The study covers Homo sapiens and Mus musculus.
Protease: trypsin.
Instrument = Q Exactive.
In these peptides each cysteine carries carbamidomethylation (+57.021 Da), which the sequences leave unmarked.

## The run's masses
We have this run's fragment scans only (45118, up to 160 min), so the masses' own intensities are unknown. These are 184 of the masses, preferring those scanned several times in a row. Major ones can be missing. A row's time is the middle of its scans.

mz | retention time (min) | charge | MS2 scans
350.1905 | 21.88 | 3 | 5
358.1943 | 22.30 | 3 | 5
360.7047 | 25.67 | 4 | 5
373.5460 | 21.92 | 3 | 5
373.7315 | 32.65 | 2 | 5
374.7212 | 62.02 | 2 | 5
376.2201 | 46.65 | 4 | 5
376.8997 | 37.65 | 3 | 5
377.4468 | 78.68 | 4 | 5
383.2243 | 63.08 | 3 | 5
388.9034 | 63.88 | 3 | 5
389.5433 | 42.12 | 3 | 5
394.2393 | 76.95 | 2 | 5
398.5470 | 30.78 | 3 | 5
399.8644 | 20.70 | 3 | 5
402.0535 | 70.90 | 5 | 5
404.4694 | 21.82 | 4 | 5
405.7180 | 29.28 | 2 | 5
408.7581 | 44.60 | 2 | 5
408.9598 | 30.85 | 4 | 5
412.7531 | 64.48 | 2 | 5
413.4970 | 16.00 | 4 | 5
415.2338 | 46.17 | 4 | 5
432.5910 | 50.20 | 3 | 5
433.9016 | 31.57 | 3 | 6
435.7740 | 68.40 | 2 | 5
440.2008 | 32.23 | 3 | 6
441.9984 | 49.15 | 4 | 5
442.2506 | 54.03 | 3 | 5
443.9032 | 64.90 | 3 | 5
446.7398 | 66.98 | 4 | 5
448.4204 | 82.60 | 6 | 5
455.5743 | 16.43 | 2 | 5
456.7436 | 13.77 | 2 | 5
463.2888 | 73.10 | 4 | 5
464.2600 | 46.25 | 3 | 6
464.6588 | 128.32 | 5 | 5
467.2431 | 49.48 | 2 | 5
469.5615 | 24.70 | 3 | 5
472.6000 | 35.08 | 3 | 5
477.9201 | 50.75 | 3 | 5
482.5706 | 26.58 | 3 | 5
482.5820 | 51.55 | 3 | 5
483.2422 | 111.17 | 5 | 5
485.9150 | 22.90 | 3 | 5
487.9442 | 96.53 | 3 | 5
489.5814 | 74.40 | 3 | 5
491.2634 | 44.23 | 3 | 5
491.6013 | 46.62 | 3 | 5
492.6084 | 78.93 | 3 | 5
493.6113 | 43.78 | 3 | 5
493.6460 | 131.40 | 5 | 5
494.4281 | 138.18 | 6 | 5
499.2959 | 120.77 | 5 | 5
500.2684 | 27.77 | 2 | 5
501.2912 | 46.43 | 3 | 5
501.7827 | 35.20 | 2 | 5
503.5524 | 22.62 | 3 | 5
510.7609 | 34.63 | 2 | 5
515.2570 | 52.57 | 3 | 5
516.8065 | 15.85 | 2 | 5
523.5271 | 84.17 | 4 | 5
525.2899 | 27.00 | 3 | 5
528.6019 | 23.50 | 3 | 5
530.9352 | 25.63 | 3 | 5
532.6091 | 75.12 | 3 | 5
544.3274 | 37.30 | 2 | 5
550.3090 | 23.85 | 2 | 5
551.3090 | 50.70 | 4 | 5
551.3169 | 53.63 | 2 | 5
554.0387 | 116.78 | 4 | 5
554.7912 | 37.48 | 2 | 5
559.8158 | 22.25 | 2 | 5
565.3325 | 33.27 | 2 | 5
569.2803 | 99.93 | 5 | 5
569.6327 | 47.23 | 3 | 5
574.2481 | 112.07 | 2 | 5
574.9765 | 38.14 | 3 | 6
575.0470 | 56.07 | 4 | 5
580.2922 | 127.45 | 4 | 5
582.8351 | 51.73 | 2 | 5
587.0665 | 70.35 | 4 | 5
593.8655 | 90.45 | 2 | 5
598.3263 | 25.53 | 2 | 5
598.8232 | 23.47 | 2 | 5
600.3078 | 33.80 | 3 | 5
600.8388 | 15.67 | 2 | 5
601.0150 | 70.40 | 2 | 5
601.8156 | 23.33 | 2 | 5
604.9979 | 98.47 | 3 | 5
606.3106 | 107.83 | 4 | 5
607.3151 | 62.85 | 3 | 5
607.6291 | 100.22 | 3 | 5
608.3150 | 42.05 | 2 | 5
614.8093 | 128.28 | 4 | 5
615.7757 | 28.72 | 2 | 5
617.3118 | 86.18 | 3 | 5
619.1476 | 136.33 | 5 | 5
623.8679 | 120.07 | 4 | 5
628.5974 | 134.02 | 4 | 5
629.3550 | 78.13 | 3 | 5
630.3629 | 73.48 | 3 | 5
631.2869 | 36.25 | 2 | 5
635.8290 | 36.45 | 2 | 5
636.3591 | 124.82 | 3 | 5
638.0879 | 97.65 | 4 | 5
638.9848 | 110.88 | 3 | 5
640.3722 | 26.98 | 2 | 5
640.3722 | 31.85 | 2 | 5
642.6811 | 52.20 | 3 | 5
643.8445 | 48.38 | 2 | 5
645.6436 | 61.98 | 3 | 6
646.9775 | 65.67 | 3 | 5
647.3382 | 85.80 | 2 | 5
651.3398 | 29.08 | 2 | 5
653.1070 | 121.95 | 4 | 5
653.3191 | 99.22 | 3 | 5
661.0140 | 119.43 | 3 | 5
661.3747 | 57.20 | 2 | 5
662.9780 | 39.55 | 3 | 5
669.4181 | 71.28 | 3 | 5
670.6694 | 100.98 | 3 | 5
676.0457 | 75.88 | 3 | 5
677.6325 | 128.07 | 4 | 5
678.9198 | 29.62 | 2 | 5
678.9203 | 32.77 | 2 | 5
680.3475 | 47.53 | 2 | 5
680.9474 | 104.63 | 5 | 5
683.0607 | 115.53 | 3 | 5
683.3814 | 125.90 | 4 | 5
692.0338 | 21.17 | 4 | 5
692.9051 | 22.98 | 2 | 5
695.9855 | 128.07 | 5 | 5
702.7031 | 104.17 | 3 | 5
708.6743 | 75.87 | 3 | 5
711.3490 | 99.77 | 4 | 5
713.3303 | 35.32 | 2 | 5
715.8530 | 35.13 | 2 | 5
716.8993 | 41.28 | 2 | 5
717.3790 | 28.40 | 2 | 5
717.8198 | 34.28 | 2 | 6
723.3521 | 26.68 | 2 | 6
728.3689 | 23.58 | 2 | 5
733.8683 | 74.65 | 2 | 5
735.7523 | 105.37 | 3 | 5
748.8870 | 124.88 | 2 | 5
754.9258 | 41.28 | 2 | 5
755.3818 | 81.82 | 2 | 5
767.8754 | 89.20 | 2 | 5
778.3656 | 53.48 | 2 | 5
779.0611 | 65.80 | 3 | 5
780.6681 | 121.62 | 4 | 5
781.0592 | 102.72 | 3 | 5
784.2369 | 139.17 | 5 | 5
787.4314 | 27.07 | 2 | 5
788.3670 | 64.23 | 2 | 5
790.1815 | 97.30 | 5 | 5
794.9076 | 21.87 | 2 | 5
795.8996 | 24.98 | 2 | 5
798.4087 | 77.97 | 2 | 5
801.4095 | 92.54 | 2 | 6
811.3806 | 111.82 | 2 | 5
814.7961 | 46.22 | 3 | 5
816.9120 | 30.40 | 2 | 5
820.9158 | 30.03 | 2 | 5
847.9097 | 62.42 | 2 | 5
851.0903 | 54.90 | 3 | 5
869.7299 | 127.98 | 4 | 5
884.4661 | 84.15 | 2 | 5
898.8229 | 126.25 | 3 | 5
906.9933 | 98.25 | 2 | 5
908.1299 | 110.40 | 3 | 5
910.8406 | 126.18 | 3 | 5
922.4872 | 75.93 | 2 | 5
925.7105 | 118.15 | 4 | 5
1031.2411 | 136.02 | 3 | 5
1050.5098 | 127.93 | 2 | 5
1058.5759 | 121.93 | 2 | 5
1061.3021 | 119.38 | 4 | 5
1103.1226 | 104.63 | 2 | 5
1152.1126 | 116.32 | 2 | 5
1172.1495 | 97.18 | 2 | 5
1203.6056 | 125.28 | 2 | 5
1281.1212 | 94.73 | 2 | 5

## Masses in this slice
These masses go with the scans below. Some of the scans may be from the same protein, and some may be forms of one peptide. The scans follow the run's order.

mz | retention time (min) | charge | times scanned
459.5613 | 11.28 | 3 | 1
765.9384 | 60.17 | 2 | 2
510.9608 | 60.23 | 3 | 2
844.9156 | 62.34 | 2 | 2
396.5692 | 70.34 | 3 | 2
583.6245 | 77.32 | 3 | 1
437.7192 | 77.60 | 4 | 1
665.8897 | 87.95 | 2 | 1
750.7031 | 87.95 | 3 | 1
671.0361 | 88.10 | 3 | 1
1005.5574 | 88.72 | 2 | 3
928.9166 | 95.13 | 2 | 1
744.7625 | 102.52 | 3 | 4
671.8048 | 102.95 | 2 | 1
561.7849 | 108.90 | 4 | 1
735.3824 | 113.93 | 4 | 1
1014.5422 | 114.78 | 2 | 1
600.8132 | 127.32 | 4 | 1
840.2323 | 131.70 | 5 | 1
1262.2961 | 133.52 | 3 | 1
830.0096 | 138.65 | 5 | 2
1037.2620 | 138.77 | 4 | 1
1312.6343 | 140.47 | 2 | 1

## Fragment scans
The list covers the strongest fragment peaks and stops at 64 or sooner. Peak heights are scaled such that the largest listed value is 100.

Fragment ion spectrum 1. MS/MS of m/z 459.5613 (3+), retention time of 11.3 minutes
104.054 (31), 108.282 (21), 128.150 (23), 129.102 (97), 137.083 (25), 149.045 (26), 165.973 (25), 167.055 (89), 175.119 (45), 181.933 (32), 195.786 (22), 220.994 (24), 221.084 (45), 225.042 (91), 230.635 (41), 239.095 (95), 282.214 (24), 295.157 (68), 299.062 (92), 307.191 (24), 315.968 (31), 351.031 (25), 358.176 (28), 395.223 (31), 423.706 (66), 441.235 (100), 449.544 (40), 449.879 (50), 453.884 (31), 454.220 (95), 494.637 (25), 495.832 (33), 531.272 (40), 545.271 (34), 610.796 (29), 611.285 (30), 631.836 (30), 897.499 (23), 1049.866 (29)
Likeliest peptide: MRKDQEERER (confidence 0.99)
Protein: Large ribosomal subunit protein uL16m (MRPL16, Q9NX20)
Peak labels:
| m/z | ion |
|---|---|
| 295.157 | y(4) 2+ |
| 423.706 | y(6) 2+ |
| 175.119 | y(1) |
| 230.635 | y(3) 2+ |
| 531.272 | b(4) |
| 545.271 | y(8) 2+ |
| 104.054 | M immonium |
| 453.884 | precursor-NH3 3+ |

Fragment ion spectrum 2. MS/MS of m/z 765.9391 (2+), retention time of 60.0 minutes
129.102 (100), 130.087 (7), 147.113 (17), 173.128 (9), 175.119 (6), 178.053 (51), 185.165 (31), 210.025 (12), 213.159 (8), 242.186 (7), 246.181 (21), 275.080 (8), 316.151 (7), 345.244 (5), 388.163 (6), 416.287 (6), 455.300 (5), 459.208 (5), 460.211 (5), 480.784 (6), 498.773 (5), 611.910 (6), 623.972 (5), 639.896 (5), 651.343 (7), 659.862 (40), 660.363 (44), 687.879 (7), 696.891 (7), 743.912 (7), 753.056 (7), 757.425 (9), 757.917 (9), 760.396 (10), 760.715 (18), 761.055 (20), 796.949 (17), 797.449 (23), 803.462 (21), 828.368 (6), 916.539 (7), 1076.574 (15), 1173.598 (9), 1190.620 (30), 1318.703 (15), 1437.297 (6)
Likeliest peptide: VIKNCIAQTSAVVK (confidence 0.99)
Protein: Protein MIX23 (MIX23, Q4VC31)
Peak labels:
| m/z | ion |
|---|---|
| 129.102 | y(1)-H2O |
| 660.363 | y(12) 2+ isotope |
| 659.862 | y(12) 2+ |
| 185.165 | a(2) |
| 1190.620 | y(11) |
| 803.462 | y(8) |
| 246.181 | y(2) |
| 147.113 | y(1) |
| 1076.574 | y(10) |
| 1318.703 | y(12) |
| 1173.598 | y(11)-NH3 |
| 757.425 | precursor-NH3 2+ |
| 213.159 | b(2) |
| 651.343 | y(12)-NH3 2+ |
| 130.087 | y(1)-NH3 |
| 916.539 | y(9) |
| 416.287 | y(4) |
| 388.163 | internal-NCI |
| 455.300 | b(4) |

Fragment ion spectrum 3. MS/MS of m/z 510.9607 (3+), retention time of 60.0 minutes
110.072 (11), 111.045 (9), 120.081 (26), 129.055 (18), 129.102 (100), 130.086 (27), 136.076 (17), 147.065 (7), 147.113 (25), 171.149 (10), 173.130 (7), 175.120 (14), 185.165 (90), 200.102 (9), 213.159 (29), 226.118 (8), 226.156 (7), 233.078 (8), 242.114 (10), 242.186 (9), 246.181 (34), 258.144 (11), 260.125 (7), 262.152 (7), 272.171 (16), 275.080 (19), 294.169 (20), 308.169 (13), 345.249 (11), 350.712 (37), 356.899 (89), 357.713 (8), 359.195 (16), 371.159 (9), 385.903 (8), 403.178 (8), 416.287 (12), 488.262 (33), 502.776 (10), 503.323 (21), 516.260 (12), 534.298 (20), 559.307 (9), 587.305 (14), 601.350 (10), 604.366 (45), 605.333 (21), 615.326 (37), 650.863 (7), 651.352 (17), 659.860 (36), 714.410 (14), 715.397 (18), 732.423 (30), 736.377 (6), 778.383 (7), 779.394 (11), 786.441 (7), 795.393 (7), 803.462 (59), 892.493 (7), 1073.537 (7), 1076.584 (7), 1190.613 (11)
Same neutral mass as scan 2, at another charge and at about the same time. Shared peaks include that scan's b(2), y(1), y(2), y(4), y(8), y(10), y(11) and y(12) 2+.
Likeliest peptide: VIKNCIAQTSAVVK (confidence 0.99)
Protein: Protein MIX23 (MIX23, Q4VC31)
Peak labels:
| m/z | ion |
|---|---|
| 129.102 | y(1)-H2O |
| 185.165 | a(2) |
| 803.462 | y(8) |
| 604.366 | y(6) |
| 615.326 | b(5) |
| 659.860 | y(12) 2+ |
| 246.181 | y(2) |
| 732.423 | y(7) |
| 213.159 | b(2) |
| 130.086 | y(1)-NH3 |
| 147.113 | y(1) |
| 503.323 | y(5) |
| 294.169 | y(6)-NH3 2+ |
| 275.080 | internal-NC |
| 715.397 | y(7)-NH3 |
| 651.352 | y(12)-NH3 2+ |
| 714.410 | y(7)-H2O |
| 587.305 | y(11)-NH3 2+ |
| 308.169 | b(5) 2+ |
| 516.260 | internal-IKNC |
| 416.287 | y(4) |
| 345.249 | y(3) |
| 1190.613 | y(11) |
| 258.144 | internal-SAV |
| 242.114 | internal-TSA-H2O |
| 200.102 | internal-AQ |
| 242.186 | internal-IK |
| 357.713 | y(7)-H2O 2+ |
| 403.178 | internal-KNC |
| 650.863 | y(12)-H2O 2+ |
| 1076.584 | y(10) |
| 260.125 | internal-TSA |
| 173.130 | y(3) 2+ |
| 786.441 | y(8)-NH3 |

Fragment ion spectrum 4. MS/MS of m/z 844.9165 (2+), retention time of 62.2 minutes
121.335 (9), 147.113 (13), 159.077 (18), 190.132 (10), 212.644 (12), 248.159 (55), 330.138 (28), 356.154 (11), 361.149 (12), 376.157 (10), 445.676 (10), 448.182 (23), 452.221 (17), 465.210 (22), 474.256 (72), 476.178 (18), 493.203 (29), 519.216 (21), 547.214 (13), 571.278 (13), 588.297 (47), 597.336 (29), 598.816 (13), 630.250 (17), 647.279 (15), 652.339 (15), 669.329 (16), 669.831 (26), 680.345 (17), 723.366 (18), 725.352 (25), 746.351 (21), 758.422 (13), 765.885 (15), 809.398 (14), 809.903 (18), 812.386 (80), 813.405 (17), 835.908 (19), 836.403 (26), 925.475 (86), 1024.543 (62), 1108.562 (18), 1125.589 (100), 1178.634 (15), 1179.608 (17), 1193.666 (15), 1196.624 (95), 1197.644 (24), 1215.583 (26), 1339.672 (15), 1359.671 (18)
Likeliest peptide: ASGNYATVISHNPETK (confidence 0.99)
Protein: Large ribosomal subunit protein uL2 (RPL8, P62917)
Peak labels:
| m/z | ion |
|---|---|
| 1125.589 | y(10) |
| 1196.624 | y(11) |
| 925.475 | y(8) |
| 812.386 | y(7) |
| 474.256 | y(4) |
| 1024.543 | y(9) |
| 248.159 | y(2) |
| 588.297 | y(5) |
| 493.203 | b(5) |
| 330.138 | b(4) |
| 836.403 | precursor-NH3 2+ |
| 1215.583 | b(12) |
| 725.352 | y(6) |
| 465.210 | a(5) |
| 746.351 | b(8)-H2O |
| 835.908 | precursor-H2O 2+ |
| 809.903 | y(15) 2+ isotope |
| 476.178 | b(5)-NH3 |
| 1359.671 | y(12) |
| 159.077 | b(2) |
| 1108.562 | y(10)-NH3 |
| 680.345 | y(12) 2+ |
| 452.221 | internal-ISHN |
| 1179.608 | y(11)-NH3 |
| 647.279 | b(7)-H2O |
| 1178.634 | y(11)-H2O |
| 765.885 | y(14) 2+ |
| 809.398 | y(15) 2+ |
| 547.214 | b(6)-NH3 |
| 147.113 | y(1) |
| 571.278 | y(5)-NH3 |
| 598.816 | y(11) 2+ |

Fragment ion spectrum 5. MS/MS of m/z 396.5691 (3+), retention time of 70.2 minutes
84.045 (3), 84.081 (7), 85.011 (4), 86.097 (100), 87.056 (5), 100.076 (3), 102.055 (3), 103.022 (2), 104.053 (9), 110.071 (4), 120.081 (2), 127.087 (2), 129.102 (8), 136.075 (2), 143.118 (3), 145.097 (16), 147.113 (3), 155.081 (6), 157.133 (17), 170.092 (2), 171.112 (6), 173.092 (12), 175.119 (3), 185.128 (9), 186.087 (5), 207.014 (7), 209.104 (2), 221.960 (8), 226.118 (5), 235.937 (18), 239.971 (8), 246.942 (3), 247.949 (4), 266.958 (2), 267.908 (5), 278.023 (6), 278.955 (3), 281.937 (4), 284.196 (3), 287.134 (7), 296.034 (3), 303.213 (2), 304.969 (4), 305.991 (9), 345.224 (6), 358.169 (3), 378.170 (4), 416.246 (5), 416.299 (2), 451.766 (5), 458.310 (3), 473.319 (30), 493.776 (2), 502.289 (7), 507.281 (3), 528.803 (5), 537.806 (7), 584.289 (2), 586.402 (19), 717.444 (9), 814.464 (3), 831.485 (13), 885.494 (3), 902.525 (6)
Likeliest peptide: IATANMLGIRK (confidence 0.99)
Protein: Large ribosomal subunit protein uL16m (MRPL16, Q9NX20)
Peak labels:
| m/z | ion |
|---|---|
| 86.097 | L/I immonium |
| 473.319 | y(4) |
| 586.402 | y(5) |
| 157.133 | a(2) |
| 145.097 | internal-AT-CO |
| 831.485 | y(7) |
| 173.092 | internal-AT |
| 185.128 | b(2) |
| 717.444 | y(6) |
| 104.053 | M immonium |
| 129.102 | y(1)-H2O |
| 84.081 | K-NH3 immonium |
| 502.289 | y(9) 2+ |
| 537.806 | y(10) 2+ |
| 287.134 | internal-TAN |
| 902.525 | y(8) |
| 171.112 | internal-LG |
| 155.081 | internal-AT-H2O |
| 451.766 | y(8) 2+ |
| 87.056 | N immonium |
| 416.246 | y(7) 2+ |
| 528.803 | y(10)-H2O 2+ |
| 186.087 | internal-AN |
| 284.196 | internal-LGI |
| 814.464 | y(7)-NH3 |
| 143.118 | internal-LG-CO |
| 147.113 | y(1) |
| 358.169 | internal-ATAN |
| 303.213 | y(2) |
| 584.289 | b(6)-H2O |
| 493.776 | y(9)-NH3 2+ |
| 416.299 | y(3) |

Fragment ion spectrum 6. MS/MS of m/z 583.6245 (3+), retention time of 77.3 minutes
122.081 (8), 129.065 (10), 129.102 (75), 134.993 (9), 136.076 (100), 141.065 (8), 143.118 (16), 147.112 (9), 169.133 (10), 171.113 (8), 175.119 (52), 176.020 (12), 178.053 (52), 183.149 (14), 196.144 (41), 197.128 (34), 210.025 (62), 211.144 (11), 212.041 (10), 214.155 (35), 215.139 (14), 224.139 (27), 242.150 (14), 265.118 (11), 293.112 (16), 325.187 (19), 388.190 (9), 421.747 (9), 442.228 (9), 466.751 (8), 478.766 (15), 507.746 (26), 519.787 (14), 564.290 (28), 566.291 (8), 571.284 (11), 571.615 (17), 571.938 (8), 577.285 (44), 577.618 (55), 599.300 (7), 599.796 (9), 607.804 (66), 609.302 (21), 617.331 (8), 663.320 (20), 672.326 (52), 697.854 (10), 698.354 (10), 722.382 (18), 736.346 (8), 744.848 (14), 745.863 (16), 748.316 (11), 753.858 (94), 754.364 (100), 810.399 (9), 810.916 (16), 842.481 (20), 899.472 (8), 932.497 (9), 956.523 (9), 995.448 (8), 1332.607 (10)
Likeliest peptide: QLYESLMAAHASRDR via the M+1 peak (confidence 0.99)
Protein: Protein MIX23 (MIX23, Q4VC31)
Peak labels:
| m/z | ion |
|---|---|
| 136.076 | Y immonium |
| 754.364 | y(13) 2+ isotope |
| 753.858 | y(13) 2+ |
| 607.804 | y(11) 2+ |
| 577.618 | precursor-NH3 3+ |
| 672.326 | y(12) 2+ |
| 175.119 | y(1) |
| 577.285 | precursor-H2O 3+ |
| 214.155 | a(2) |
| 564.290 | y(10) 2+ |
| 224.139 | b(2)-H2O |
| 507.746 | y(9) 2+ |
| 663.320 | y(12)-H2O 2+ |
| 293.112 | internal-YE |
| 744.848 | y(13)-H2O 2+ |
| 242.150 | b(2) |
| 265.118 | internal-YE-CO |
| 388.190 | b(3)-NH3 |
| 442.228 | y(8) 2+ |
| 810.399 | y(14) 2+ |

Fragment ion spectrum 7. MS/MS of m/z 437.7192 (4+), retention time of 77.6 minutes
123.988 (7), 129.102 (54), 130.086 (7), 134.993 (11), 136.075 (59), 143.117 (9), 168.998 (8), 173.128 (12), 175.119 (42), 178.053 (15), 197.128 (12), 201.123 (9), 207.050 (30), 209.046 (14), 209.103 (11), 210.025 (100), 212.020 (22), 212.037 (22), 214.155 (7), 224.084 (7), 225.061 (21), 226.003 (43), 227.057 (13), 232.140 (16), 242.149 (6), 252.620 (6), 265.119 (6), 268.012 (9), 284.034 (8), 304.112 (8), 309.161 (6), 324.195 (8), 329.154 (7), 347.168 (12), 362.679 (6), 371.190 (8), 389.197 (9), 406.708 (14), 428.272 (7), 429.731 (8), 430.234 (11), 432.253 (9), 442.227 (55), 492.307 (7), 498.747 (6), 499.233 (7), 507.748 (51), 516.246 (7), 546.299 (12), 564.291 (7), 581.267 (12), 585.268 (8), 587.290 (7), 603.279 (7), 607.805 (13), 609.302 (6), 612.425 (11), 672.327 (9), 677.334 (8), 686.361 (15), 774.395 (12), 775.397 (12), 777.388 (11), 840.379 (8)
Likeliest peptide: QLYESLMAAHASRDR (confidence 0.99)
Protein: Protein MIX23 (MIX23, Q4VC31)
Peak labels:
| m/z | ion |
|---|---|
| 136.075 | Y immonium |
| 442.227 | y(8) 2+ |
| 507.748 | y(9) 2+ |
| 175.119 | y(1) |
| 406.708 | y(7) 2+ |
| 607.805 | y(11) 2+ |
| 672.327 | y(12) 2+ |
| 371.190 | y(6) 2+ |
| 603.279 | b(5)-H2O |
| 214.155 | a(2) |
| 564.291 | y(10) 2+ |
| 587.290 | y(5)-NH3 |
| 499.233 | y(9)-NH3 2+ |
| 516.246 | b(4)-H2O |
| 362.679 | y(6)-NH3 2+ |
| 498.747 | y(9)-H2O 2+ |
| 242.149 | b(2) |
Looks chimeric with: HAGHTLLQIPMGGKER [z=4] - b(2) 209.103, y(3) 432.253, y(5) 546.299, y(6) 677.334, y(7) 774.395

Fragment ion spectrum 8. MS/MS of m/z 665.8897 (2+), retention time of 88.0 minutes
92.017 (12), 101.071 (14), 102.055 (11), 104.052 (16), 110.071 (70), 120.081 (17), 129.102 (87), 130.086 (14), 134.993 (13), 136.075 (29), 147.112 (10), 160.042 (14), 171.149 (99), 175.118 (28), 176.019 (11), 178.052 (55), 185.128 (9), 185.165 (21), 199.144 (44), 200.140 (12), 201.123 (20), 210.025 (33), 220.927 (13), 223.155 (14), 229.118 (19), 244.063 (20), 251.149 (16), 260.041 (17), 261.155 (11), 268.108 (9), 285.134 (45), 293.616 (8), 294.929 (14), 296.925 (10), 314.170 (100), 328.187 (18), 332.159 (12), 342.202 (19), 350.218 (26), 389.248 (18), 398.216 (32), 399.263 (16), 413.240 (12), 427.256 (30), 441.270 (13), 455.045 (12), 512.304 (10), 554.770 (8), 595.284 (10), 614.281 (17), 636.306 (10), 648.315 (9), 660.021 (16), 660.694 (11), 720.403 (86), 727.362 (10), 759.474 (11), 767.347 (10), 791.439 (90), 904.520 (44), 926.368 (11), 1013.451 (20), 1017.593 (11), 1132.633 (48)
Likeliest peptide: VVDLLAPYAKGGK (confidence 0.99)
Protein: ATP synthase F(1) complex subunit beta, mitochondrial (ATP5F1B, P06576)
Peak labels:
| m/z | ion |
|---|---|
| 314.170 | b(3) |
| 171.149 | a(2) |
| 791.439 | y(8) |
| 129.102 | y(1)-H2O |
| 720.403 | y(7) |
| 1132.633 | y(11) |
| 904.520 | y(9) |
| 199.144 | b(2) |
| 427.256 | b(4) |
| 136.075 | Y immonium |
| 201.123 | internal-DL-CO |
| 342.202 | internal-DLL |
| 229.118 | internal-DL |
| 328.187 | internal-VDL |
| 389.248 | y(4) |
| 130.086 | y(1)-NH3 |
| 441.270 | internal-VDLL |
| 332.159 | internal-APY |
| 413.240 | internal-DLLA |
| 200.140 | internal-AK |
| 261.155 | y(3) |
| 147.112 | y(1) |
| 185.128 | internal-LA |
Looks chimeric with: VIHLFDEKGNDLGNMHR [z=3] - y(1) 175.118, b(3) 350.218, y(5) 614.281, y(6) 727.362, y(9) 1013.451

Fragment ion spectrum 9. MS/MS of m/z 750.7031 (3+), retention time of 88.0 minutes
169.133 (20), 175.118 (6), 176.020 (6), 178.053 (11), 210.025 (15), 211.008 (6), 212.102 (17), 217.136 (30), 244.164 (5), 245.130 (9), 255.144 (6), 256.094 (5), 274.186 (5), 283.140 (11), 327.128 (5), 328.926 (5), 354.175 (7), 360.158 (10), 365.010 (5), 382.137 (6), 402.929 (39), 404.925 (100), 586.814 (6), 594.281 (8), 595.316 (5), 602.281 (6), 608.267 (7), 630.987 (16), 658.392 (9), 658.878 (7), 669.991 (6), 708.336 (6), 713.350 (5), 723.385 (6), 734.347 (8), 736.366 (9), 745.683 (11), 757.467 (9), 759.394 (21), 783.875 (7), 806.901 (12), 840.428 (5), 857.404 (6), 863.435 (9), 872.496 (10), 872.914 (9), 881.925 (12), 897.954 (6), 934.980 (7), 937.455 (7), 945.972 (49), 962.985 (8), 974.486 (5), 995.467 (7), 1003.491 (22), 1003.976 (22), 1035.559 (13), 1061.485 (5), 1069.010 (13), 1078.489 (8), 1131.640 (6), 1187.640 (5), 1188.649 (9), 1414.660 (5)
Likeliest peptide: IMDPNIVGSEHYDVARGVQK plus a sodium ion in place of a proton (+21.982 Da), site not determined (confidence 0.90)
Protein: ATP synthase F(1) complex subunit beta, mitochondrial (ATP5F1B, P06576)
Peak labels:
| m/z | ion |
|---|---|
| 945.972 | y(17) 2+ |
| 217.136 | a(2) |
| 1003.491 | y(18) 2+ |
| 630.987 | y(17) 3+ |
| 1035.559 | y(9) |
| 1069.010 | y(19) 2+ |
| 360.158 | b(3) |
| 872.496 | y(8) |
| 757.467 | y(7) |
| 658.392 | y(6) |
| 245.130 | b(2) |
| 734.347 | y(13) 2+ |
| 1078.489 | b(10) |
| 783.875 | y(14) 2+ |
| 608.267 | b(11) 2+ |
| 937.455 | y(17)-NH3 2+ |
| 586.814 | y(10) 2+ |
| 327.128 | internal-DPN |
| 840.428 | b(8) |

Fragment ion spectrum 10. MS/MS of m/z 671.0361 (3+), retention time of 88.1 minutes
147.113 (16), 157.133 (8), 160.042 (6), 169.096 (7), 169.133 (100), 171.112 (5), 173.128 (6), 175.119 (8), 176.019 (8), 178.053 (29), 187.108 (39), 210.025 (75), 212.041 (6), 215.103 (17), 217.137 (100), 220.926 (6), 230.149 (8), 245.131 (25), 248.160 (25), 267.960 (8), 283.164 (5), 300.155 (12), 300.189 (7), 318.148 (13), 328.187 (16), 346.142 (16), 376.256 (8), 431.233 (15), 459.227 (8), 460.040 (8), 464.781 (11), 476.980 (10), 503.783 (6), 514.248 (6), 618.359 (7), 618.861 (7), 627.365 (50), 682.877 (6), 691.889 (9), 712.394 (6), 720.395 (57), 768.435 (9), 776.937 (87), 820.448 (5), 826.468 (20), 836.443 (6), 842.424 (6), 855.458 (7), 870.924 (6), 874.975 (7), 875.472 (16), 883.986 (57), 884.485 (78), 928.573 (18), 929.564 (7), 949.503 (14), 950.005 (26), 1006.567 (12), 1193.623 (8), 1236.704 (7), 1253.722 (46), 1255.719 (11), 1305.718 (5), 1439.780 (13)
Likeliest peptide: IMN[+0.9840]VIGEPIDERGPIKTK (confidence 0.99)
Protein: ATP synthase F(1) complex subunit beta, mitochondrial (ATP5F1B, P06576)
Peak labels:
| m/z | ion |
|---|---|
| 217.137 | a(2) |
| 776.937 | y(14) 2+ |
| 884.485 | y(16) 2+ isotope |
| 883.986 | y(16) 2+ |
| 720.395 | y(13) 2+ |
| 627.365 | y(11) 2+ |
| 1253.722 | y(11) |
| 187.108 | internal-N[+0.9840]V-CO |
| 950.005 | y(17) 2+ isotope |
| 248.160 | y(2) |
| 245.131 | b(2) |
| 826.468 | y(15) 2+ |
| 215.103 | internal-N[+0.9840]V |
| 875.472 | y(16)-NH3 2+ |
| 147.113 | y(1) |
| 328.187 | internal-N[+0.9840]VI |
| 346.142 | internal-MN[+0.9840]V |
| 431.233 | a(4) |
| 949.503 | y(17) 2+ |
| 1439.780 | y(13) |
| 300.155 | internal-IGE |
| 464.781 | y(8) 2+ |
| 691.889 | y(12) 2+ |
| 376.256 | y(3) |
| 459.227 | b(4) |
| 230.149 | y(2)-H2O |
| 618.861 | y(11)-H2O 2+ isotope |
| 874.975 | y(16)-H2O 2+ |
| 618.359 | y(11)-H2O 2+ |
| 1236.704 | y(11)-NH3 |
| 682.877 | y(12)-H2O 2+ |
| 171.112 | internal-IG |

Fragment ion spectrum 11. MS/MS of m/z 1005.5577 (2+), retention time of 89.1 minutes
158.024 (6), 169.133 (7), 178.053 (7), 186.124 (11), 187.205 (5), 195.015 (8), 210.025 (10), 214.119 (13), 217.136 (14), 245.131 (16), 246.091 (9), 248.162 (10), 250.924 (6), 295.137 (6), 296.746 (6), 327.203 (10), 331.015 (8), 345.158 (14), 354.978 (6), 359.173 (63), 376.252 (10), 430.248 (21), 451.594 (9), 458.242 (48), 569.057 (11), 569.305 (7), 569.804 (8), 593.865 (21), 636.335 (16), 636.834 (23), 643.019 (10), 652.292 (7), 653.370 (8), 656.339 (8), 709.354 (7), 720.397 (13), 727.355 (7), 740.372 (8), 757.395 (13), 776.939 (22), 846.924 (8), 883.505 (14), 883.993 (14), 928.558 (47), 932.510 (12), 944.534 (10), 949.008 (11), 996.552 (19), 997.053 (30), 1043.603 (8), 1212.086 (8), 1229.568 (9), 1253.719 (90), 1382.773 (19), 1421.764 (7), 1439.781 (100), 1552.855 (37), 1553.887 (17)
Relative to scan 10, the neutral mass is about 0.99 Da lighter. Recurring here: that scan's b(2), y(2), y(3), y(11), y(13), y(13) 2+ and y(14) 2+. Moved by the same mass, divided by the ion's charge: scan 10's b(4) to 458.242, y(16) 2+ to 883.505, y(17) 2+ to 949.008.
Likeliest peptide: IMNVIGEPIDERGPIKTK (confidence 0.99)
Protein: ATP synthase F(1) complex subunit beta, mitochondrial (ATP5F1B, P06576)
Peak labels:
| m/z | ion |
|---|---|
| 1439.781 | y(13) |
| 1253.719 | y(11) |
| 359.173 | b(3) |
| 458.242 | b(4) |
| 928.558 | y(8) |
| 1552.855 | y(14) |
| 997.053 | precursor-NH3 2+ |
| 776.939 | y(14) 2+ |
| 430.248 | a(4) |
| 996.552 | precursor-H2O 2+ |
| 1382.773 | y(12) |
| 245.131 | b(2) |
| 345.158 | internal-MNV |
| 883.505 | y(16) 2+ |
| 217.136 | a(2) |
| 214.119 | internal-NV |
| 757.395 | b(7) |
| 720.397 | y(13) 2+ |
| 932.510 | b(17) 2+ |
| 949.008 | y(17) 2+ |
| 186.124 | internal-NV-CO |
| 327.203 | internal-NVI |
| 376.252 | y(3) |
| 248.162 | y(2) |
| 246.091 | internal-MN |
| 1043.603 | y(9) |
| 740.372 | b(7)-NH3 |
| 1421.764 | y(13)-H2O |

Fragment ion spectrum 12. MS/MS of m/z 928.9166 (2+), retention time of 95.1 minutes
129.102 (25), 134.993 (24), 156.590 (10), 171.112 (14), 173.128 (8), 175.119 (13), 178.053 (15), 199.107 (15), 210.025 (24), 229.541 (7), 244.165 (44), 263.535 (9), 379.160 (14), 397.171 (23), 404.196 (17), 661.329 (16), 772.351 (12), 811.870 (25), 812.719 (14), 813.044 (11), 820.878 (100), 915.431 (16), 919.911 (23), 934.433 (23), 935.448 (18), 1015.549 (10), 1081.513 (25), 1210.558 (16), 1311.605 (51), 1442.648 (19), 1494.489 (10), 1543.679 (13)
Likeliest peptide: ESPTMTEFLCKECPK (confidence 0.99)
Protein: 1-acyl-sn-glycerol-3-phosphate acyltransferase epsilon (AGPAT5, Q9NUQ2)
Peak labels:
| m/z | ion |
|---|---|
| 820.878 | y(13) 2+ |
| 1311.605 | y(10) |
| 244.165 | y(2) |
| 1081.513 | y(8) |
| 129.102 | y(1)-H2O |
| 811.870 | y(13)-H2O 2+ |
| 934.433 | y(7) |
| 919.911 | precursor-H2O 2+ |
| 397.171 | b(4)-H2O |
| 1442.648 | y(11) |
| 404.196 | y(3) |
| 1210.558 | y(9) |
| 661.329 | y(5) |
| 199.107 | internal-PT |
| 171.112 | internal-PT-CO |
| 1543.679 | y(12) |
| 772.351 | y(12) 2+ |

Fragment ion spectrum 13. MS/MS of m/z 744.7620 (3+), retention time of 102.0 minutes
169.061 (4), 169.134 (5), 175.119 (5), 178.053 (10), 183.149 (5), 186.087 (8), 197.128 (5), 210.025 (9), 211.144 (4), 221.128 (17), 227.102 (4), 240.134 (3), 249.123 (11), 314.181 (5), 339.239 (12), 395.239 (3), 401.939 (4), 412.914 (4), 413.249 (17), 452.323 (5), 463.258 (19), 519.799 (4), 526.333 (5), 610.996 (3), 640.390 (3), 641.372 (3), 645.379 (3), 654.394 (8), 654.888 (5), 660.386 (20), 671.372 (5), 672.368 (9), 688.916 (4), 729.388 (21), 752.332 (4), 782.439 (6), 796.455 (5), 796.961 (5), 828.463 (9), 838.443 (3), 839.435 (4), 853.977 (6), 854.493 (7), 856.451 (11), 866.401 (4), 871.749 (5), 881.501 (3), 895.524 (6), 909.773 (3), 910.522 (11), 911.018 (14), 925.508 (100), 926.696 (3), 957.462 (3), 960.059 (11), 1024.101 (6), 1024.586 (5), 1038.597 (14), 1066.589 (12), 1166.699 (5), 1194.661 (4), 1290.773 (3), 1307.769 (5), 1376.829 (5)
Likeliest peptide: GQKVLDSGAPIKIPVGPETLGR (confidence 0.99)
Protein: ATP synthase F(1) complex subunit beta, mitochondrial (ATP5F1B, P06576)
Peak labels:
| m/z | ion |
|---|---|
| 925.508 | y(9) |
| 729.388 | y(7) |
| 463.258 | y(9) 2+ |
| 413.249 | b(4) |
| 911.018 | y(18) 2+ isotope |
| 1038.597 | y(10) |
| 1066.589 | b(11) |
| 339.239 | internal-PIK |
| 856.451 | b(9) |
| 910.522 | y(18) 2+ |
| 960.059 | y(19) 2+ |
| 828.463 | y(8) |
| 672.368 | y(6) |
| 654.394 | b(13) 2+ |
| 186.087 | b(2) |
| 853.977 | y(17) 2+ |
| 1024.101 | y(20) 2+ |
| 796.961 | y(16) 2+ isotope |
| 175.119 | y(1) |
| 1307.769 | b(13) |
| 183.149 | internal-PI-CO |
| 1376.829 | y(13) |
| 1166.699 | y(11) |
| 169.134 | internal-PV-CO |
| 796.455 | y(16) 2+ |
| 197.128 | internal-PV |
| 526.333 | b(5) |
| 452.323 | internal-PIKI |
| 314.181 | b(3) |
| 211.144 | internal-PI |
| 169.061 | b(2)-NH3 |
| 688.916 | y(13) 2+ |
| 519.799 | y(10) 2+ |
| 227.102 | internal-PE |
| 839.435 | b(9)-NH3 |
| 641.372 | b(6) |
| 838.443 | b(9)-H2O |
| 640.390 | y(12) 2+ |
| 395.239 | b(4)-H2O |
| 645.379 | b(13)-H2O 2+ |

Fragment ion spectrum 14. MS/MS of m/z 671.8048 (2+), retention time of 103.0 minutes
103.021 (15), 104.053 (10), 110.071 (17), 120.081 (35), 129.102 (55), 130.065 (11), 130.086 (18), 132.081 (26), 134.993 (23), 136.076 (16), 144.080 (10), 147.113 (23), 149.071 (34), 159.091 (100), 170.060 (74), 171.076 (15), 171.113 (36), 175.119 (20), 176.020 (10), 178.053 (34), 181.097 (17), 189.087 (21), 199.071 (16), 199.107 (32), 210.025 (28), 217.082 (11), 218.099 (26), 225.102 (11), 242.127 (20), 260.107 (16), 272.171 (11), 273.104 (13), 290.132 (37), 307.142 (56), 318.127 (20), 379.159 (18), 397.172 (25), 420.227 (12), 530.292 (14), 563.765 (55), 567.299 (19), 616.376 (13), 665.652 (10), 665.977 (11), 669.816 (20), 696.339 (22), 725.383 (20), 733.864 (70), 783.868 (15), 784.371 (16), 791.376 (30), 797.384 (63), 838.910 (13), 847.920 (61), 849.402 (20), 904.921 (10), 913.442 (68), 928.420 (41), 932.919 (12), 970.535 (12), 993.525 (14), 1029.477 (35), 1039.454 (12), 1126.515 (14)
Against scan 12, this peptide measures about 514.22 Da lighter. Moved by the same mass: scan 12's y(8) to 567.299 (y(4) here), y(9) to 696.339 (y(5) here), y(10) to 797.384 (y(6) here), y(11) to 928.420 (y(7) here), y(12) to 1029.477 (y(8) here).
Likeliest peptide: ESPTMTEFLCK (confidence 0.99)
Protein: 1-acyl-sn-glycerol-3-phosphate acyltransferase epsilon (AGPAT5, Q9NUQ2)
Peak labels:
| m/z | ion |
|---|---|
| 797.384 | y(6) |
| 307.142 | y(2) |
| 563.765 | y(9) 2+ |
| 129.102 | y(1)-H2O |
| 928.420 | y(7) |
| 120.081 | F immonium |
| 1029.477 | y(8) |
| 397.172 | b(4)-H2O |
| 147.113 | y(1) |
| 696.339 | y(5) |
| 189.087 | a(2) |
| 567.299 | y(4) |
| 130.086 | y(1)-NH3 |
| 199.071 | b(2)-H2O |
| 1126.515 | y(9) |
| 420.227 | y(3) |
| 217.082 | b(2) |
| 104.053 | M immonium |

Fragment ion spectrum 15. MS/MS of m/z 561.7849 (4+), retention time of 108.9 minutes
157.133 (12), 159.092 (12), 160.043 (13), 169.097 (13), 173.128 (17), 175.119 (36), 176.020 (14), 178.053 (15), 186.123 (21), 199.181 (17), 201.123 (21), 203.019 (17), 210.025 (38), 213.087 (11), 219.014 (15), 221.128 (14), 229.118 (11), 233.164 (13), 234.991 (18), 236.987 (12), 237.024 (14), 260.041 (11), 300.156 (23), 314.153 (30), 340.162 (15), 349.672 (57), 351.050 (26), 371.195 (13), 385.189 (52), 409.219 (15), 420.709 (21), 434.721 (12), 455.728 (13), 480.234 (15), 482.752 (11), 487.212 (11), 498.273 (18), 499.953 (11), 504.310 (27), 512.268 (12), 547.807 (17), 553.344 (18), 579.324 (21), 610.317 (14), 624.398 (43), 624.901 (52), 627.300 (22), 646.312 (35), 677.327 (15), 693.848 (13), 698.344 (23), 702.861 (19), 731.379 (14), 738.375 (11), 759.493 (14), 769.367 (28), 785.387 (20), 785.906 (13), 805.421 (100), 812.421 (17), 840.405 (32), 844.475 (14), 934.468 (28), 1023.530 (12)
Likeliest peptide: RHEGFAAALGDGKEPEGIFSR (confidence 0.99)
Protein: Large ribosomal subunit protein bL20m (MRPL20, Q9BYC9)
Peak labels:
| m/z | ion |
|---|---|
| 805.421 | y(7) |
| 349.672 | b(6) 2+ |
| 385.189 | b(7) 2+ |
| 175.119 | y(1) |
| 646.312 | y(12) 2+ |
| 840.405 | b(8) |
| 314.153 | b(5) 2+ |
| 769.367 | b(7) |
| 934.468 | y(8) |
| 300.156 | internal-EGI |
| 698.344 | b(6) |
| 627.300 | b(5) |
| 579.324 | y(5) |
| 420.709 | b(8) 2+ |
| 186.123 | internal-GK |
| 702.861 | y(13) 2+ |
| 812.421 | a(8) |
| 480.234 | b(4) |
| 409.219 | y(3) |
| 693.848 | y(13)-H2O 2+ |
| 738.375 | y(14) 2+ |

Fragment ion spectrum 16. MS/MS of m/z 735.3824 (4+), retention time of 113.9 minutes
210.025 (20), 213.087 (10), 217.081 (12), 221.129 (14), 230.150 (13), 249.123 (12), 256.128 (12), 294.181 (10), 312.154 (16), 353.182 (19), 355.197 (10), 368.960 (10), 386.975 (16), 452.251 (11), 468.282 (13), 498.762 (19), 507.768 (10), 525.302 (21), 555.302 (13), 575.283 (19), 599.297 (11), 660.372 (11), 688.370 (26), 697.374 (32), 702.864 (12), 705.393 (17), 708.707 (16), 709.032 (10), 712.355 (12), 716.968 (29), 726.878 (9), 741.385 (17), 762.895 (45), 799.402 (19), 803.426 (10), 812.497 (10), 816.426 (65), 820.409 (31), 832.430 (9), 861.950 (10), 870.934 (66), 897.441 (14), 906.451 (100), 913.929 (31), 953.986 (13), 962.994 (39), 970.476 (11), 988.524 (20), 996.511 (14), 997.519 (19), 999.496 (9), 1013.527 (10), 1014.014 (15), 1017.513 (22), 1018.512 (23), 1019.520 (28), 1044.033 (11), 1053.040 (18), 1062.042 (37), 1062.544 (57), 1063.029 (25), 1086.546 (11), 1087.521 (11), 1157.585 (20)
Likeliest peptide: IPSAVGYQPTLATDMGTMQERITTTKK (confidence 0.90)
Protein: ATP synthase F(1) complex subunit beta, mitochondrial (ATP5F1B, P06576)
Peak labels:
| m/z | ion |
|---|---|
| 906.451 | y(16) 2+ |
| 870.934 | y(15) 2+ |
| 816.426 | b(8) |
| 1062.544 | y(19) 2+ isotope |
| 762.895 | y(13) 2+ |
| 962.994 | y(17) 2+ |
| 1062.042 | y(19) 2+ |
| 697.374 | y(12) 2+ |
| 820.409 | y(14) 2+ |
| 688.370 | b(7) |
| 525.302 | b(6) |
| 799.402 | b(8)-NH3 |
| 575.283 | internal-PSAVGY |
| 1053.040 | y(19)-H2O 2+ |
| 897.441 | y(16)-H2O 2+ |
| 996.511 | b(10)-H2O |
| 953.986 | y(17)-H2O 2+ |
| 468.282 | b(5) |
| 230.150 | y(4)-H2O 2+ |
| 256.128 | internal-PSA |
| 217.081 | internal-TD |
| 660.372 | a(7) |
| 1013.527 | y(18) 2+ |
| 355.197 | internal-PSAV |

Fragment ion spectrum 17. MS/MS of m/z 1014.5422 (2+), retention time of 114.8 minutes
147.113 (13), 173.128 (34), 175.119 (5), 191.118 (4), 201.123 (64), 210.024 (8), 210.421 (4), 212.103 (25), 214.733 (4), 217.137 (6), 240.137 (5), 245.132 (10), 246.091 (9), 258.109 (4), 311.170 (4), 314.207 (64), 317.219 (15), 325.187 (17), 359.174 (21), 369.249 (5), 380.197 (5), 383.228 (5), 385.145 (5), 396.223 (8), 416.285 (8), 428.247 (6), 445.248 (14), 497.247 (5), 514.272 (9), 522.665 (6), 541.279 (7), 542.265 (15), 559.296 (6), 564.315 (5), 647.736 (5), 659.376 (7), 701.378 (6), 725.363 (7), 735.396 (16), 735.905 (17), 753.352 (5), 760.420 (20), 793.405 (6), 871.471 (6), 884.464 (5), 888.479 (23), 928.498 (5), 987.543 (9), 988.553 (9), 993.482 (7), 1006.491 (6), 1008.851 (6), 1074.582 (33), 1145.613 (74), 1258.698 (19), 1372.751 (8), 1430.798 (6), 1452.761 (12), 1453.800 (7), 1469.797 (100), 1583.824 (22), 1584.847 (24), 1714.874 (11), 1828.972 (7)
Likeliest peptide: TVLMNPNIASVQTNEVGLK (confidence 0.99)
Protein: Carbamoyl-phosphate synthase [ammonia], mitochondrial (CPS1, P31327)
Peak labels:
| m/z | ion |
|---|---|
| 1469.797 | y(14) |
| 1145.613 | y(11) |
| 201.123 | b(2) |
| 314.207 | b(3) |
| 173.128 | a(2) |
| 1074.582 | y(10) |
| 212.103 | internal-NP |
| 888.479 | y(8) |
| 1583.824 | y(15) |
| 359.174 | internal-LMN |
| 760.420 | y(7) |
| 1258.698 | y(12) |
| 325.187 | internal-PNI |
| 735.905 | y(14) 2+ isotope |
| 735.396 | y(14) 2+ |
| 317.219 | y(3) |
| 542.265 | b(5)-NH3 |
| 445.248 | b(4) |
| 147.113 | y(1) |
| 1452.761 | y(14)-NH3 |
| 1714.874 | y(16) |
| 245.132 | internal-LM |
| 988.553 | y(9) isotope |
| 987.543 | y(9) |
| 246.091 | internal-MN |
| 1372.751 | y(13) |
| 416.285 | y(4) |
| 396.223 | internal-PNIA |
| 541.279 | b(5)-H2O |
| 659.376 | y(6) |
| 559.296 | b(5) |
| 217.137 | internal-LM-CO |
| 753.352 | b(7)-NH3 |

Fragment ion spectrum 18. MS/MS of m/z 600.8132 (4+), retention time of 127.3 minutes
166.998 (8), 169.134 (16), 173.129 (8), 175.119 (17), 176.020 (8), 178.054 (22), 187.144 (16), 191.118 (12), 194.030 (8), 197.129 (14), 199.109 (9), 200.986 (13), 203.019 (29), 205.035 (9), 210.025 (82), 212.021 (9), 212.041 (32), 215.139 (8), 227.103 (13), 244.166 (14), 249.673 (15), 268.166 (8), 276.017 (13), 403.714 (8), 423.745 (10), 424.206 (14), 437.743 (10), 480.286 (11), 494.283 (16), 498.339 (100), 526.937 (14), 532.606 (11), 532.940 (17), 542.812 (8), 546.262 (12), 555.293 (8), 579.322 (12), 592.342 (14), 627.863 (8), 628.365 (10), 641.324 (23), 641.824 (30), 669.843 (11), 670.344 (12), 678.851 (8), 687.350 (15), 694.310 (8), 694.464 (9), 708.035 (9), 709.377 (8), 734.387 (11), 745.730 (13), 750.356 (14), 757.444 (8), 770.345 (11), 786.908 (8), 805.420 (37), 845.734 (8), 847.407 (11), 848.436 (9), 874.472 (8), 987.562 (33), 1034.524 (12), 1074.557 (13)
Likeliest peptide: RRHEGFAAALGDGKEPEGIFSR (confidence 0.90)
Protein: Large ribosomal subunit protein bL20m (MRPL20, Q9BYC9)
Peak labels:
| m/z | ion |
|---|---|
| 805.420 | y(7) |
| 641.824 | b(12) 2+ isotope |
| 641.324 | b(12) 2+ |
| 532.940 | b(15) 3+ isotope |
| 175.119 | y(1) |
| 670.344 | b(13) 2+ isotope |
| 669.843 | b(13) 2+ |
| 532.606 | b(15) 3+ |
| 555.293 | b(10) 2+ |

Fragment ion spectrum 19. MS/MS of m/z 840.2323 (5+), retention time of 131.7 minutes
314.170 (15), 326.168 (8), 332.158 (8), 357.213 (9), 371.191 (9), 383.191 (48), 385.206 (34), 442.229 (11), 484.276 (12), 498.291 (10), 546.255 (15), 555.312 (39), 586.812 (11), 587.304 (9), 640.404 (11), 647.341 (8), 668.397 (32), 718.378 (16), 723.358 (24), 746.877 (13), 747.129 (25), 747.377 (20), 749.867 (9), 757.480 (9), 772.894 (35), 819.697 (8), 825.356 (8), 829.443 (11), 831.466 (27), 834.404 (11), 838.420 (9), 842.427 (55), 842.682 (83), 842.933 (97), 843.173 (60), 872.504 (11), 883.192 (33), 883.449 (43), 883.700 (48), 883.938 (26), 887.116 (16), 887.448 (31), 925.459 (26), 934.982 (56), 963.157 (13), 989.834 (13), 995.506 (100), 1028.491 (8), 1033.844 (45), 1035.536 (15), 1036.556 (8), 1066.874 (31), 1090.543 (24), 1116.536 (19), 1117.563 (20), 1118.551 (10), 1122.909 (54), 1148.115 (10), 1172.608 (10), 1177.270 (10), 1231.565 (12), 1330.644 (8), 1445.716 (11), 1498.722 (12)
Compared with scan 9, the neutral mass is about 1947.04 Da heavier. The peaks in common include that scan's y(7), y(8) and y(10) 2+.
Likeliest peptide: AIAELGIYPAVDPLDSTSRIMDPNIVGSEHYDVARGVQK (confidence 0.98)
Protein: ATP synthase F(1) complex subunit beta, mitochondrial (ATP5F1B, P06576)
Peak labels:
| m/z | ion |
|---|---|
| 995.506 | y(27) 3+ |
| 934.982 | y(17) 2+ |
| 1122.909 | y(31) 3+ |
| 383.191 | internal-PAVD |
| 1033.844 | y(28) 3+ |
| 555.312 | b(6) |
| 772.894 | y(14) 2+ |
| 385.206 | b(4) |
| 668.397 | b(7) |
| 1066.874 | y(29) 3+ |
| 887.448 | y(24) 3+ isotope |
| 831.466 | b(8) |
| 925.459 | y(25) 3+ |
| 723.358 | y(13) 2+ |
| 1090.543 | y(30) 3+ |
| 887.116 | y(24) 3+ |
| 314.170 | internal-IAE |
| 963.157 | y(26) 3+ |
| 586.812 | y(10) 2+ |
| 829.443 | y(15) 2+ |
| 640.404 | a(7) |
| 1445.716 | y(13) |
| 872.504 | y(8) |
| 1177.270 | y(32) 3+ |
| 498.291 | b(5) |
| 1172.608 | y(10) |
| 371.191 | internal-AELG |
| 757.480 | y(7) |
| 357.213 | y(3)-NH3 |
| 332.158 | internal-YPA |

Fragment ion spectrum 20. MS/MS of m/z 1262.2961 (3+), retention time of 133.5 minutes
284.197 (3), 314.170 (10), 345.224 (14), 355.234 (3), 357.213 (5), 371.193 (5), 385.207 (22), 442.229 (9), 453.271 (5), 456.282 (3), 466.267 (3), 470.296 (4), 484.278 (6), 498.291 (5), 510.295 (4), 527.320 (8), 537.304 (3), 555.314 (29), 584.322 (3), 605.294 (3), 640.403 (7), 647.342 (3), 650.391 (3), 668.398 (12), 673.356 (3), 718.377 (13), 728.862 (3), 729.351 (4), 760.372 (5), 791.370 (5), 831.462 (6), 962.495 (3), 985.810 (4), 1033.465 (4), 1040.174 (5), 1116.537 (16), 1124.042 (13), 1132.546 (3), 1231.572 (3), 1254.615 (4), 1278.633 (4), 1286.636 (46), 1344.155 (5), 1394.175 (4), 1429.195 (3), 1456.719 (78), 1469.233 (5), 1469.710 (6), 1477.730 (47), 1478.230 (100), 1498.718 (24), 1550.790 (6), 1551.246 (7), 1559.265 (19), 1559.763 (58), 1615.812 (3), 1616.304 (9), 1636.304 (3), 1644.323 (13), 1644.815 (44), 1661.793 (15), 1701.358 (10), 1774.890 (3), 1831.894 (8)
Relative to scan 19, the neutral mass is about 412.26 Da lighter. Shared peaks include that scan's b(4), b(5), b(6), b(7) and b(8). Moved by the same mass, divided by the ion's charge: that scan's y(7) to 345.224 (y(3) here), y(13) to 1033.465 (y(9) here), y(17) 2+ to 728.862 (y(13) 2+ here).
Likeliest peptide: AIAELGIYPAVDPLDSTSRIMDPNIVGSEHYDVAR (confidence 0.90)
Protein: ATP synthase F(1) complex subunit beta, mitochondrial (ATP5F1B, P06576)
Peak labels:
| m/z | ion |
|---|---|
| 1478.230 | y(27) 2+ isotope |
| 1456.719 | y(13) |
| 1559.763 | y(28) 2+ isotope |
| 1477.730 | y(27) 2+ |
| 1286.636 | y(23) 2+ |
| 1644.815 | y(30) 2+ isotope |
| 555.314 | b(6) |
| 385.207 | b(4) |
| 1559.265 | y(28) 2+ |
| 345.224 | y(3) |
| 1644.323 | y(30) 2+ |
| 1124.042 | y(20) 2+ |
| 668.398 | b(7) |
| 314.170 | internal-IAE |
| 1616.304 | y(29) 2+ isotope |
| 527.320 | a(6) |
| 640.403 | a(7) |
| 831.462 | b(8) |
| 760.372 | y(6) |
| 357.213 | a(4) |
| 1344.155 | y(24) 2+ |
| 498.291 | b(5) |
| 1469.233 | y(27)-NH3 2+ |
| 371.193 | internal-AELG |
| 1033.465 | y(9) |
| 470.296 | a(5) |
| 1132.546 | y(10) |
| 605.294 | y(5)-H2O |
| 650.391 | b(7)-H2O |
| 1615.812 | y(29) 2+ |
| 537.304 | b(6)-H2O |
| 1429.195 | y(26) 2+ |
| 284.197 | internal-LGI |
| 728.862 | y(13) 2+ |

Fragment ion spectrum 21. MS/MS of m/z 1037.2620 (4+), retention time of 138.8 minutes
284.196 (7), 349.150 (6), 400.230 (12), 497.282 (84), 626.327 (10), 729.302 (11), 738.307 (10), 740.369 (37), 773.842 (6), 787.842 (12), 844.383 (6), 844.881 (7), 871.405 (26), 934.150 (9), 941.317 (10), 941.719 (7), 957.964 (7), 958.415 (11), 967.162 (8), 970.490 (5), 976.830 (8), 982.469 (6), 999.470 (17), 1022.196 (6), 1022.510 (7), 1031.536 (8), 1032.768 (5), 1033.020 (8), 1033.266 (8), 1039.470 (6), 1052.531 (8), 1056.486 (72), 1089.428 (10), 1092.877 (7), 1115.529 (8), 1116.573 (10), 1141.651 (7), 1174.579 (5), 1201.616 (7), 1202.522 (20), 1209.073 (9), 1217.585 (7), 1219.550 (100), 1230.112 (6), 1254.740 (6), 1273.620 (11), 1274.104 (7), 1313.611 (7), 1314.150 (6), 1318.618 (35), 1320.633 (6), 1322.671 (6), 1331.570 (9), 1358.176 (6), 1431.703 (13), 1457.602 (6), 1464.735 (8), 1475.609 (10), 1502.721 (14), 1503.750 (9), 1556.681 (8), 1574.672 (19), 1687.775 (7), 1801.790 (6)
Likeliest peptide: EGNDLYHEMIESGVINLKDATSKVALVYGQMNEPPGAR (confidence 0.99)
Protein: ATP synthase F(1) complex subunit beta, mitochondrial (ATP5F1B, P06576)
Peak labels:
| m/z | ion |
|---|---|
| 1219.550 | y(11) |
| 497.282 | y(5) |
| 1056.486 | y(10) |
| 740.369 | y(7) |
| 1318.618 | y(12) |
| 871.405 | y(8) |
| 1202.522 | b(10) |
| 1574.672 | b(14) |
| 999.470 | y(9) |
| 1502.721 | y(14) |
| 1431.703 | y(13) |
| 787.842 | b(14) 2+ |
| 400.230 | y(4) |
| 729.302 | b(13)-H2O 2+ |
| 738.307 | b(13) 2+ |
| 1089.428 | b(9) |
| 1475.609 | b(13) |
| 626.327 | y(6) |
| 1116.573 | y(21) 2+ |
| 1331.570 | b(11) |
| 1209.073 | b(22) 2+ |
| 1052.531 | y(20) 2+ |
| 1033.266 | precursor-NH3 4+ isotope |
| 1033.020 | precursor-NH3 4+ |
| 1556.681 | b(14)-H2O |
| 957.964 | b(17) 2+ |
| 1687.775 | b(15) |
| 844.881 | b(15) 2+ isotope |
| 284.196 | internal-VAL |
| 1039.470 | y(10)-NH3 |
| 1322.671 | b(24) 2+ |
| 1314.150 | b(24)-NH3 2+ |
| 1358.176 | b(25) 2+ |
| 1457.602 | b(13)-H2O |
| 1320.633 | y(36) 3+ |
| 349.150 | internal-YGQ |
| 1801.790 | b(16) |
| 844.383 | b(15) 2+ |
| 1032.768 | precursor-H2O 4+ |

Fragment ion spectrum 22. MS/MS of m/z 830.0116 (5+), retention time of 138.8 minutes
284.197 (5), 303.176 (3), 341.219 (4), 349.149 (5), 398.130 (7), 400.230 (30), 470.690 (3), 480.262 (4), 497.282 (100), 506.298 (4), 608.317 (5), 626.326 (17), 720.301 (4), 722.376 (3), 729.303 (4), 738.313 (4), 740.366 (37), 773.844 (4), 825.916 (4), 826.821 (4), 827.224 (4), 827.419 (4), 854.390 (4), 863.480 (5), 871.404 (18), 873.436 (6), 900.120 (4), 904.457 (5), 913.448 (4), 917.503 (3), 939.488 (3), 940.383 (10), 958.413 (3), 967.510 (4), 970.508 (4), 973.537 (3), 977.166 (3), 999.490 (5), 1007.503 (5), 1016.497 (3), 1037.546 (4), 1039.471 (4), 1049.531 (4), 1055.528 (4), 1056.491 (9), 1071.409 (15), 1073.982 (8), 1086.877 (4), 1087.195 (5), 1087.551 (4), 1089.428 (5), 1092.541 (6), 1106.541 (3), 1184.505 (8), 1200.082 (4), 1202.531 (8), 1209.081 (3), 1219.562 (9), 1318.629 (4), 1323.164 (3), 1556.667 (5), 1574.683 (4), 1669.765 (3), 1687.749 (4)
Same neutral mass as scan 21, at another charge and at about the same time. Shared peaks include scan 21's y(4), y(5), y(6), y(7), y(8), y(10), y(11) and y(12).
Likeliest peptide: EGNDLYHEMIESGVINLKDATSKVALVYGQMNEPPGAR (confidence 0.90)
Protein: ATP synthase F(1) complex subunit beta, mitochondrial (ATP5F1B, P06576)
Peak labels:
| m/z | ion |
|---|---|
| 497.282 | y(5) |
| 740.366 | y(7) |
| 400.230 | y(4) |
| 871.404 | y(8) |
| 626.326 | y(6) |
| 1071.409 | b(9)-H2O |
| 940.383 | b(8)-H2O |
| 1056.491 | y(10) |
| 1219.562 | y(11) |
| 1202.531 | b(10) |
| 1184.505 | b(10)-H2O |
| 398.130 | b(4)-H2O |
| 1092.541 | b(30) 3+ |
| 284.197 | internal-VAL |
| 1556.667 | b(14)-H2O |
| 349.149 | internal-YGQ |
| 608.317 | y(6)-H2O |
| 1089.428 | b(9) |
| 1039.471 | y(10)-NH3 |
| 480.262 | y(5)-NH3 |
| 1200.082 | b(22)-H2O 2+ |
| 1687.749 | b(15) |
| 854.390 | y(8)-NH3 |
| 738.313 | b(13) 2+ |
| 729.303 | b(13)-H2O 2+ |
| 1574.683 | b(14) |
| 1318.629 | y(12) |
| 341.219 | internal-INL |
| 1209.081 | b(22) 2+ |
| 470.690 | b(8)-H2O 2+ |
| 303.176 | y(3) |
| 1669.765 | b(15)-H2O |

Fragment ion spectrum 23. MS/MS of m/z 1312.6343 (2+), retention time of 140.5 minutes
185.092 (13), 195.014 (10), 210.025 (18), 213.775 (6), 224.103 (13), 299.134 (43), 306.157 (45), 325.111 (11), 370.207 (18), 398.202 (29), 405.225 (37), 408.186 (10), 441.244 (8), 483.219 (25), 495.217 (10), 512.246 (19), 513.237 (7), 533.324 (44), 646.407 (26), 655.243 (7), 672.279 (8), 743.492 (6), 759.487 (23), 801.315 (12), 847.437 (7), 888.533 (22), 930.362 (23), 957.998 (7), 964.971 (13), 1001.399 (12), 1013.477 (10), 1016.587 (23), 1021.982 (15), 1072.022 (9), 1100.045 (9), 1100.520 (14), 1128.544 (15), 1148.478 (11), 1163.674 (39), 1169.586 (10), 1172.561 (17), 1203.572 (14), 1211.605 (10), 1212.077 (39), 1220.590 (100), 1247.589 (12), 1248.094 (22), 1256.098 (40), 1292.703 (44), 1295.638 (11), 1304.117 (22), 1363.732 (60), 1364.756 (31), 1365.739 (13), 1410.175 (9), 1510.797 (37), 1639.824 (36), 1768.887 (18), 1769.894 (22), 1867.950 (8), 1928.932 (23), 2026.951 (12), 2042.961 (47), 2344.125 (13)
Likeliest peptide: [+42.0106]-AAPSGGVNCEEFAEFQELLKVMR (confidence 0.99)
Protein: Protein MIX23 (MIX23, Q4VC31)
Peak labels:
| m/z | ion |
|---|---|
| 1220.590 | y(21) 2+ |
| 1363.732 | y(11) |
| 2042.961 | y(16) |
| 306.157 | y(2) |
| 533.324 | y(4) |
| 1292.703 | y(10) |
| 299.134 | internal-PSGG |
| 1256.098 | y(22) 2+ |
| 1212.077 | y(21)-NH3 2+ |
| 1163.674 | y(9) |
| 405.225 | y(3) |
| 1510.797 | y(12) |
| 1639.824 | y(13) |
| 398.202 | internal-PSGGV |
| 646.407 | y(5) |
| 483.219 | b(6) |
| 1016.587 | y(8) |
| 759.487 | y(6) |
| 1928.932 | y(15) |
| 1304.117 | precursor-NH3 2+ |
| 1769.894 | y(14) isotope |
| 1248.094 | y(22)-NH3 2+ isotope |
| 888.533 | y(7) |
| 512.246 | internal-PSGGVN |
| 1768.887 | y(14) |
| 1021.982 | y(16) 2+ |
| 1128.544 | y(19) 2+ |
| 185.092 | b(2) |
| 964.971 | y(15) 2+ |
| 1247.589 | y(22)-NH3 2+ |
| 408.186 | b(5)-H2O |
| 1013.477 | y(16)-NH3 2+ |
| 1100.045 | y(18) 2+ |

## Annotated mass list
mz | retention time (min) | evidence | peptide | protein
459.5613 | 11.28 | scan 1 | MRKDQEERER | MRPL16
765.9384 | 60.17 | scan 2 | VIKNCIAQTSAVVK | MIX23
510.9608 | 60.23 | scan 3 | VIKNCIAQTSAVVK | MIX23
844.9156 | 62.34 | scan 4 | ASGNYATVISHNPETK | RPL8
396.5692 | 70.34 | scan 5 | IATANMLGIRK | MRPL16
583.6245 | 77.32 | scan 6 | QLYESLMAAHASRDR via the M+1 peak | MIX23
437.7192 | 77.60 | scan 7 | QLYESLMAAHASRDR | MIX23
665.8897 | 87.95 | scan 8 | VVDLLAPYAKGGK | ATP5F1B
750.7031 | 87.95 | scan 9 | IMDPNIVGSEHYDVARGVQK, carrying a sodium ion in place of a proton (+21.982 Da) at an undetermined site | ATP5F1B
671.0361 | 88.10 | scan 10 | IMN[+0.9840]VIGEPIDERGPIKTK | ATP5F1B
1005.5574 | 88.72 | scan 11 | IMNVIGEPIDERGPIKTK | ATP5F1B
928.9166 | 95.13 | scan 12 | ESPTMTEFLCKECPK | AGPAT5
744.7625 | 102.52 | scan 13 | GQKVLDSGAPIKIPVGPETLGR | ATP5F1B
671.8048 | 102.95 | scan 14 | ESPTMTEFLCK | AGPAT5
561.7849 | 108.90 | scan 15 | RHEGFAAALGDGKEPEGIFSR | MRPL20
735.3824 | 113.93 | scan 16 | IPSAVGYQPTLATDMGTMQERITTTKK | ATP5F1B
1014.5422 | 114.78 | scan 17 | TVLMNPNIASVQTNEVGLK | CPS1
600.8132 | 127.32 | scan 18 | RRHEGFAAALGDGKEPEGIFSR | MRPL20
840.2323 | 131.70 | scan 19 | AIAELGIYPAVDPLDSTSRIMDPNIVGSEHYDVARGVQK | ATP5F1B
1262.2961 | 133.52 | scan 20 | AIAELGIYPAVDPLDSTSRIMDPNIVGSEHYDVAR | ATP5F1B
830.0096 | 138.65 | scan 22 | EGNDLYHEMIESGVINLKDATSKVALVYGQMNEPPGAR | ATP5F1B
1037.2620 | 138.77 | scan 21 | EGNDLYHEMIESGVINLKDATSKVALVYGQMNEPPGAR | ATP5F1B
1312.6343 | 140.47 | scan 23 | [+42.0106]-AAPSGGVNCEEFAEFQELLKVMR | MIX23

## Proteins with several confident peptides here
- Scans 1 and 5: 2 peptides of Large ribosomal subunit protein uL16m (MRPL16, Q9NX20). These scans cover residues 198-207 and 218-228 of its 251 residues.
- Scans 2, 3, 6, 7 and 23: 3 peptides of Protein MIX23 (MIX23, Q4VC31). These scans cover residues 2-24 and 55-83 of its 144 residues.
- Scans 8, 9, 10, 11, 13, 16, 19, 20, 21 and 22: 8 peptides of ATP synthase F(1) complex subunit beta, mitochondrial (ATP5F1B, P06576). These scans cover residues 122-161, 189-201, 242-279, 325-351 and 388-426 of its 529 residues.
- Scans 12 and 14: 2 peptides of 1-acyl-sn-glycerol-3-phosphate acyltransferase epsilon (AGPAT5, Q9NUQ2). These scans cover residues 243-257 of its 364 residues.
- Scans 15 and 18: 2 peptides of Large ribosomal subunit protein bL20m (MRPL20, Q9BYC9). These scans cover residues 123-144 of its 149 residues.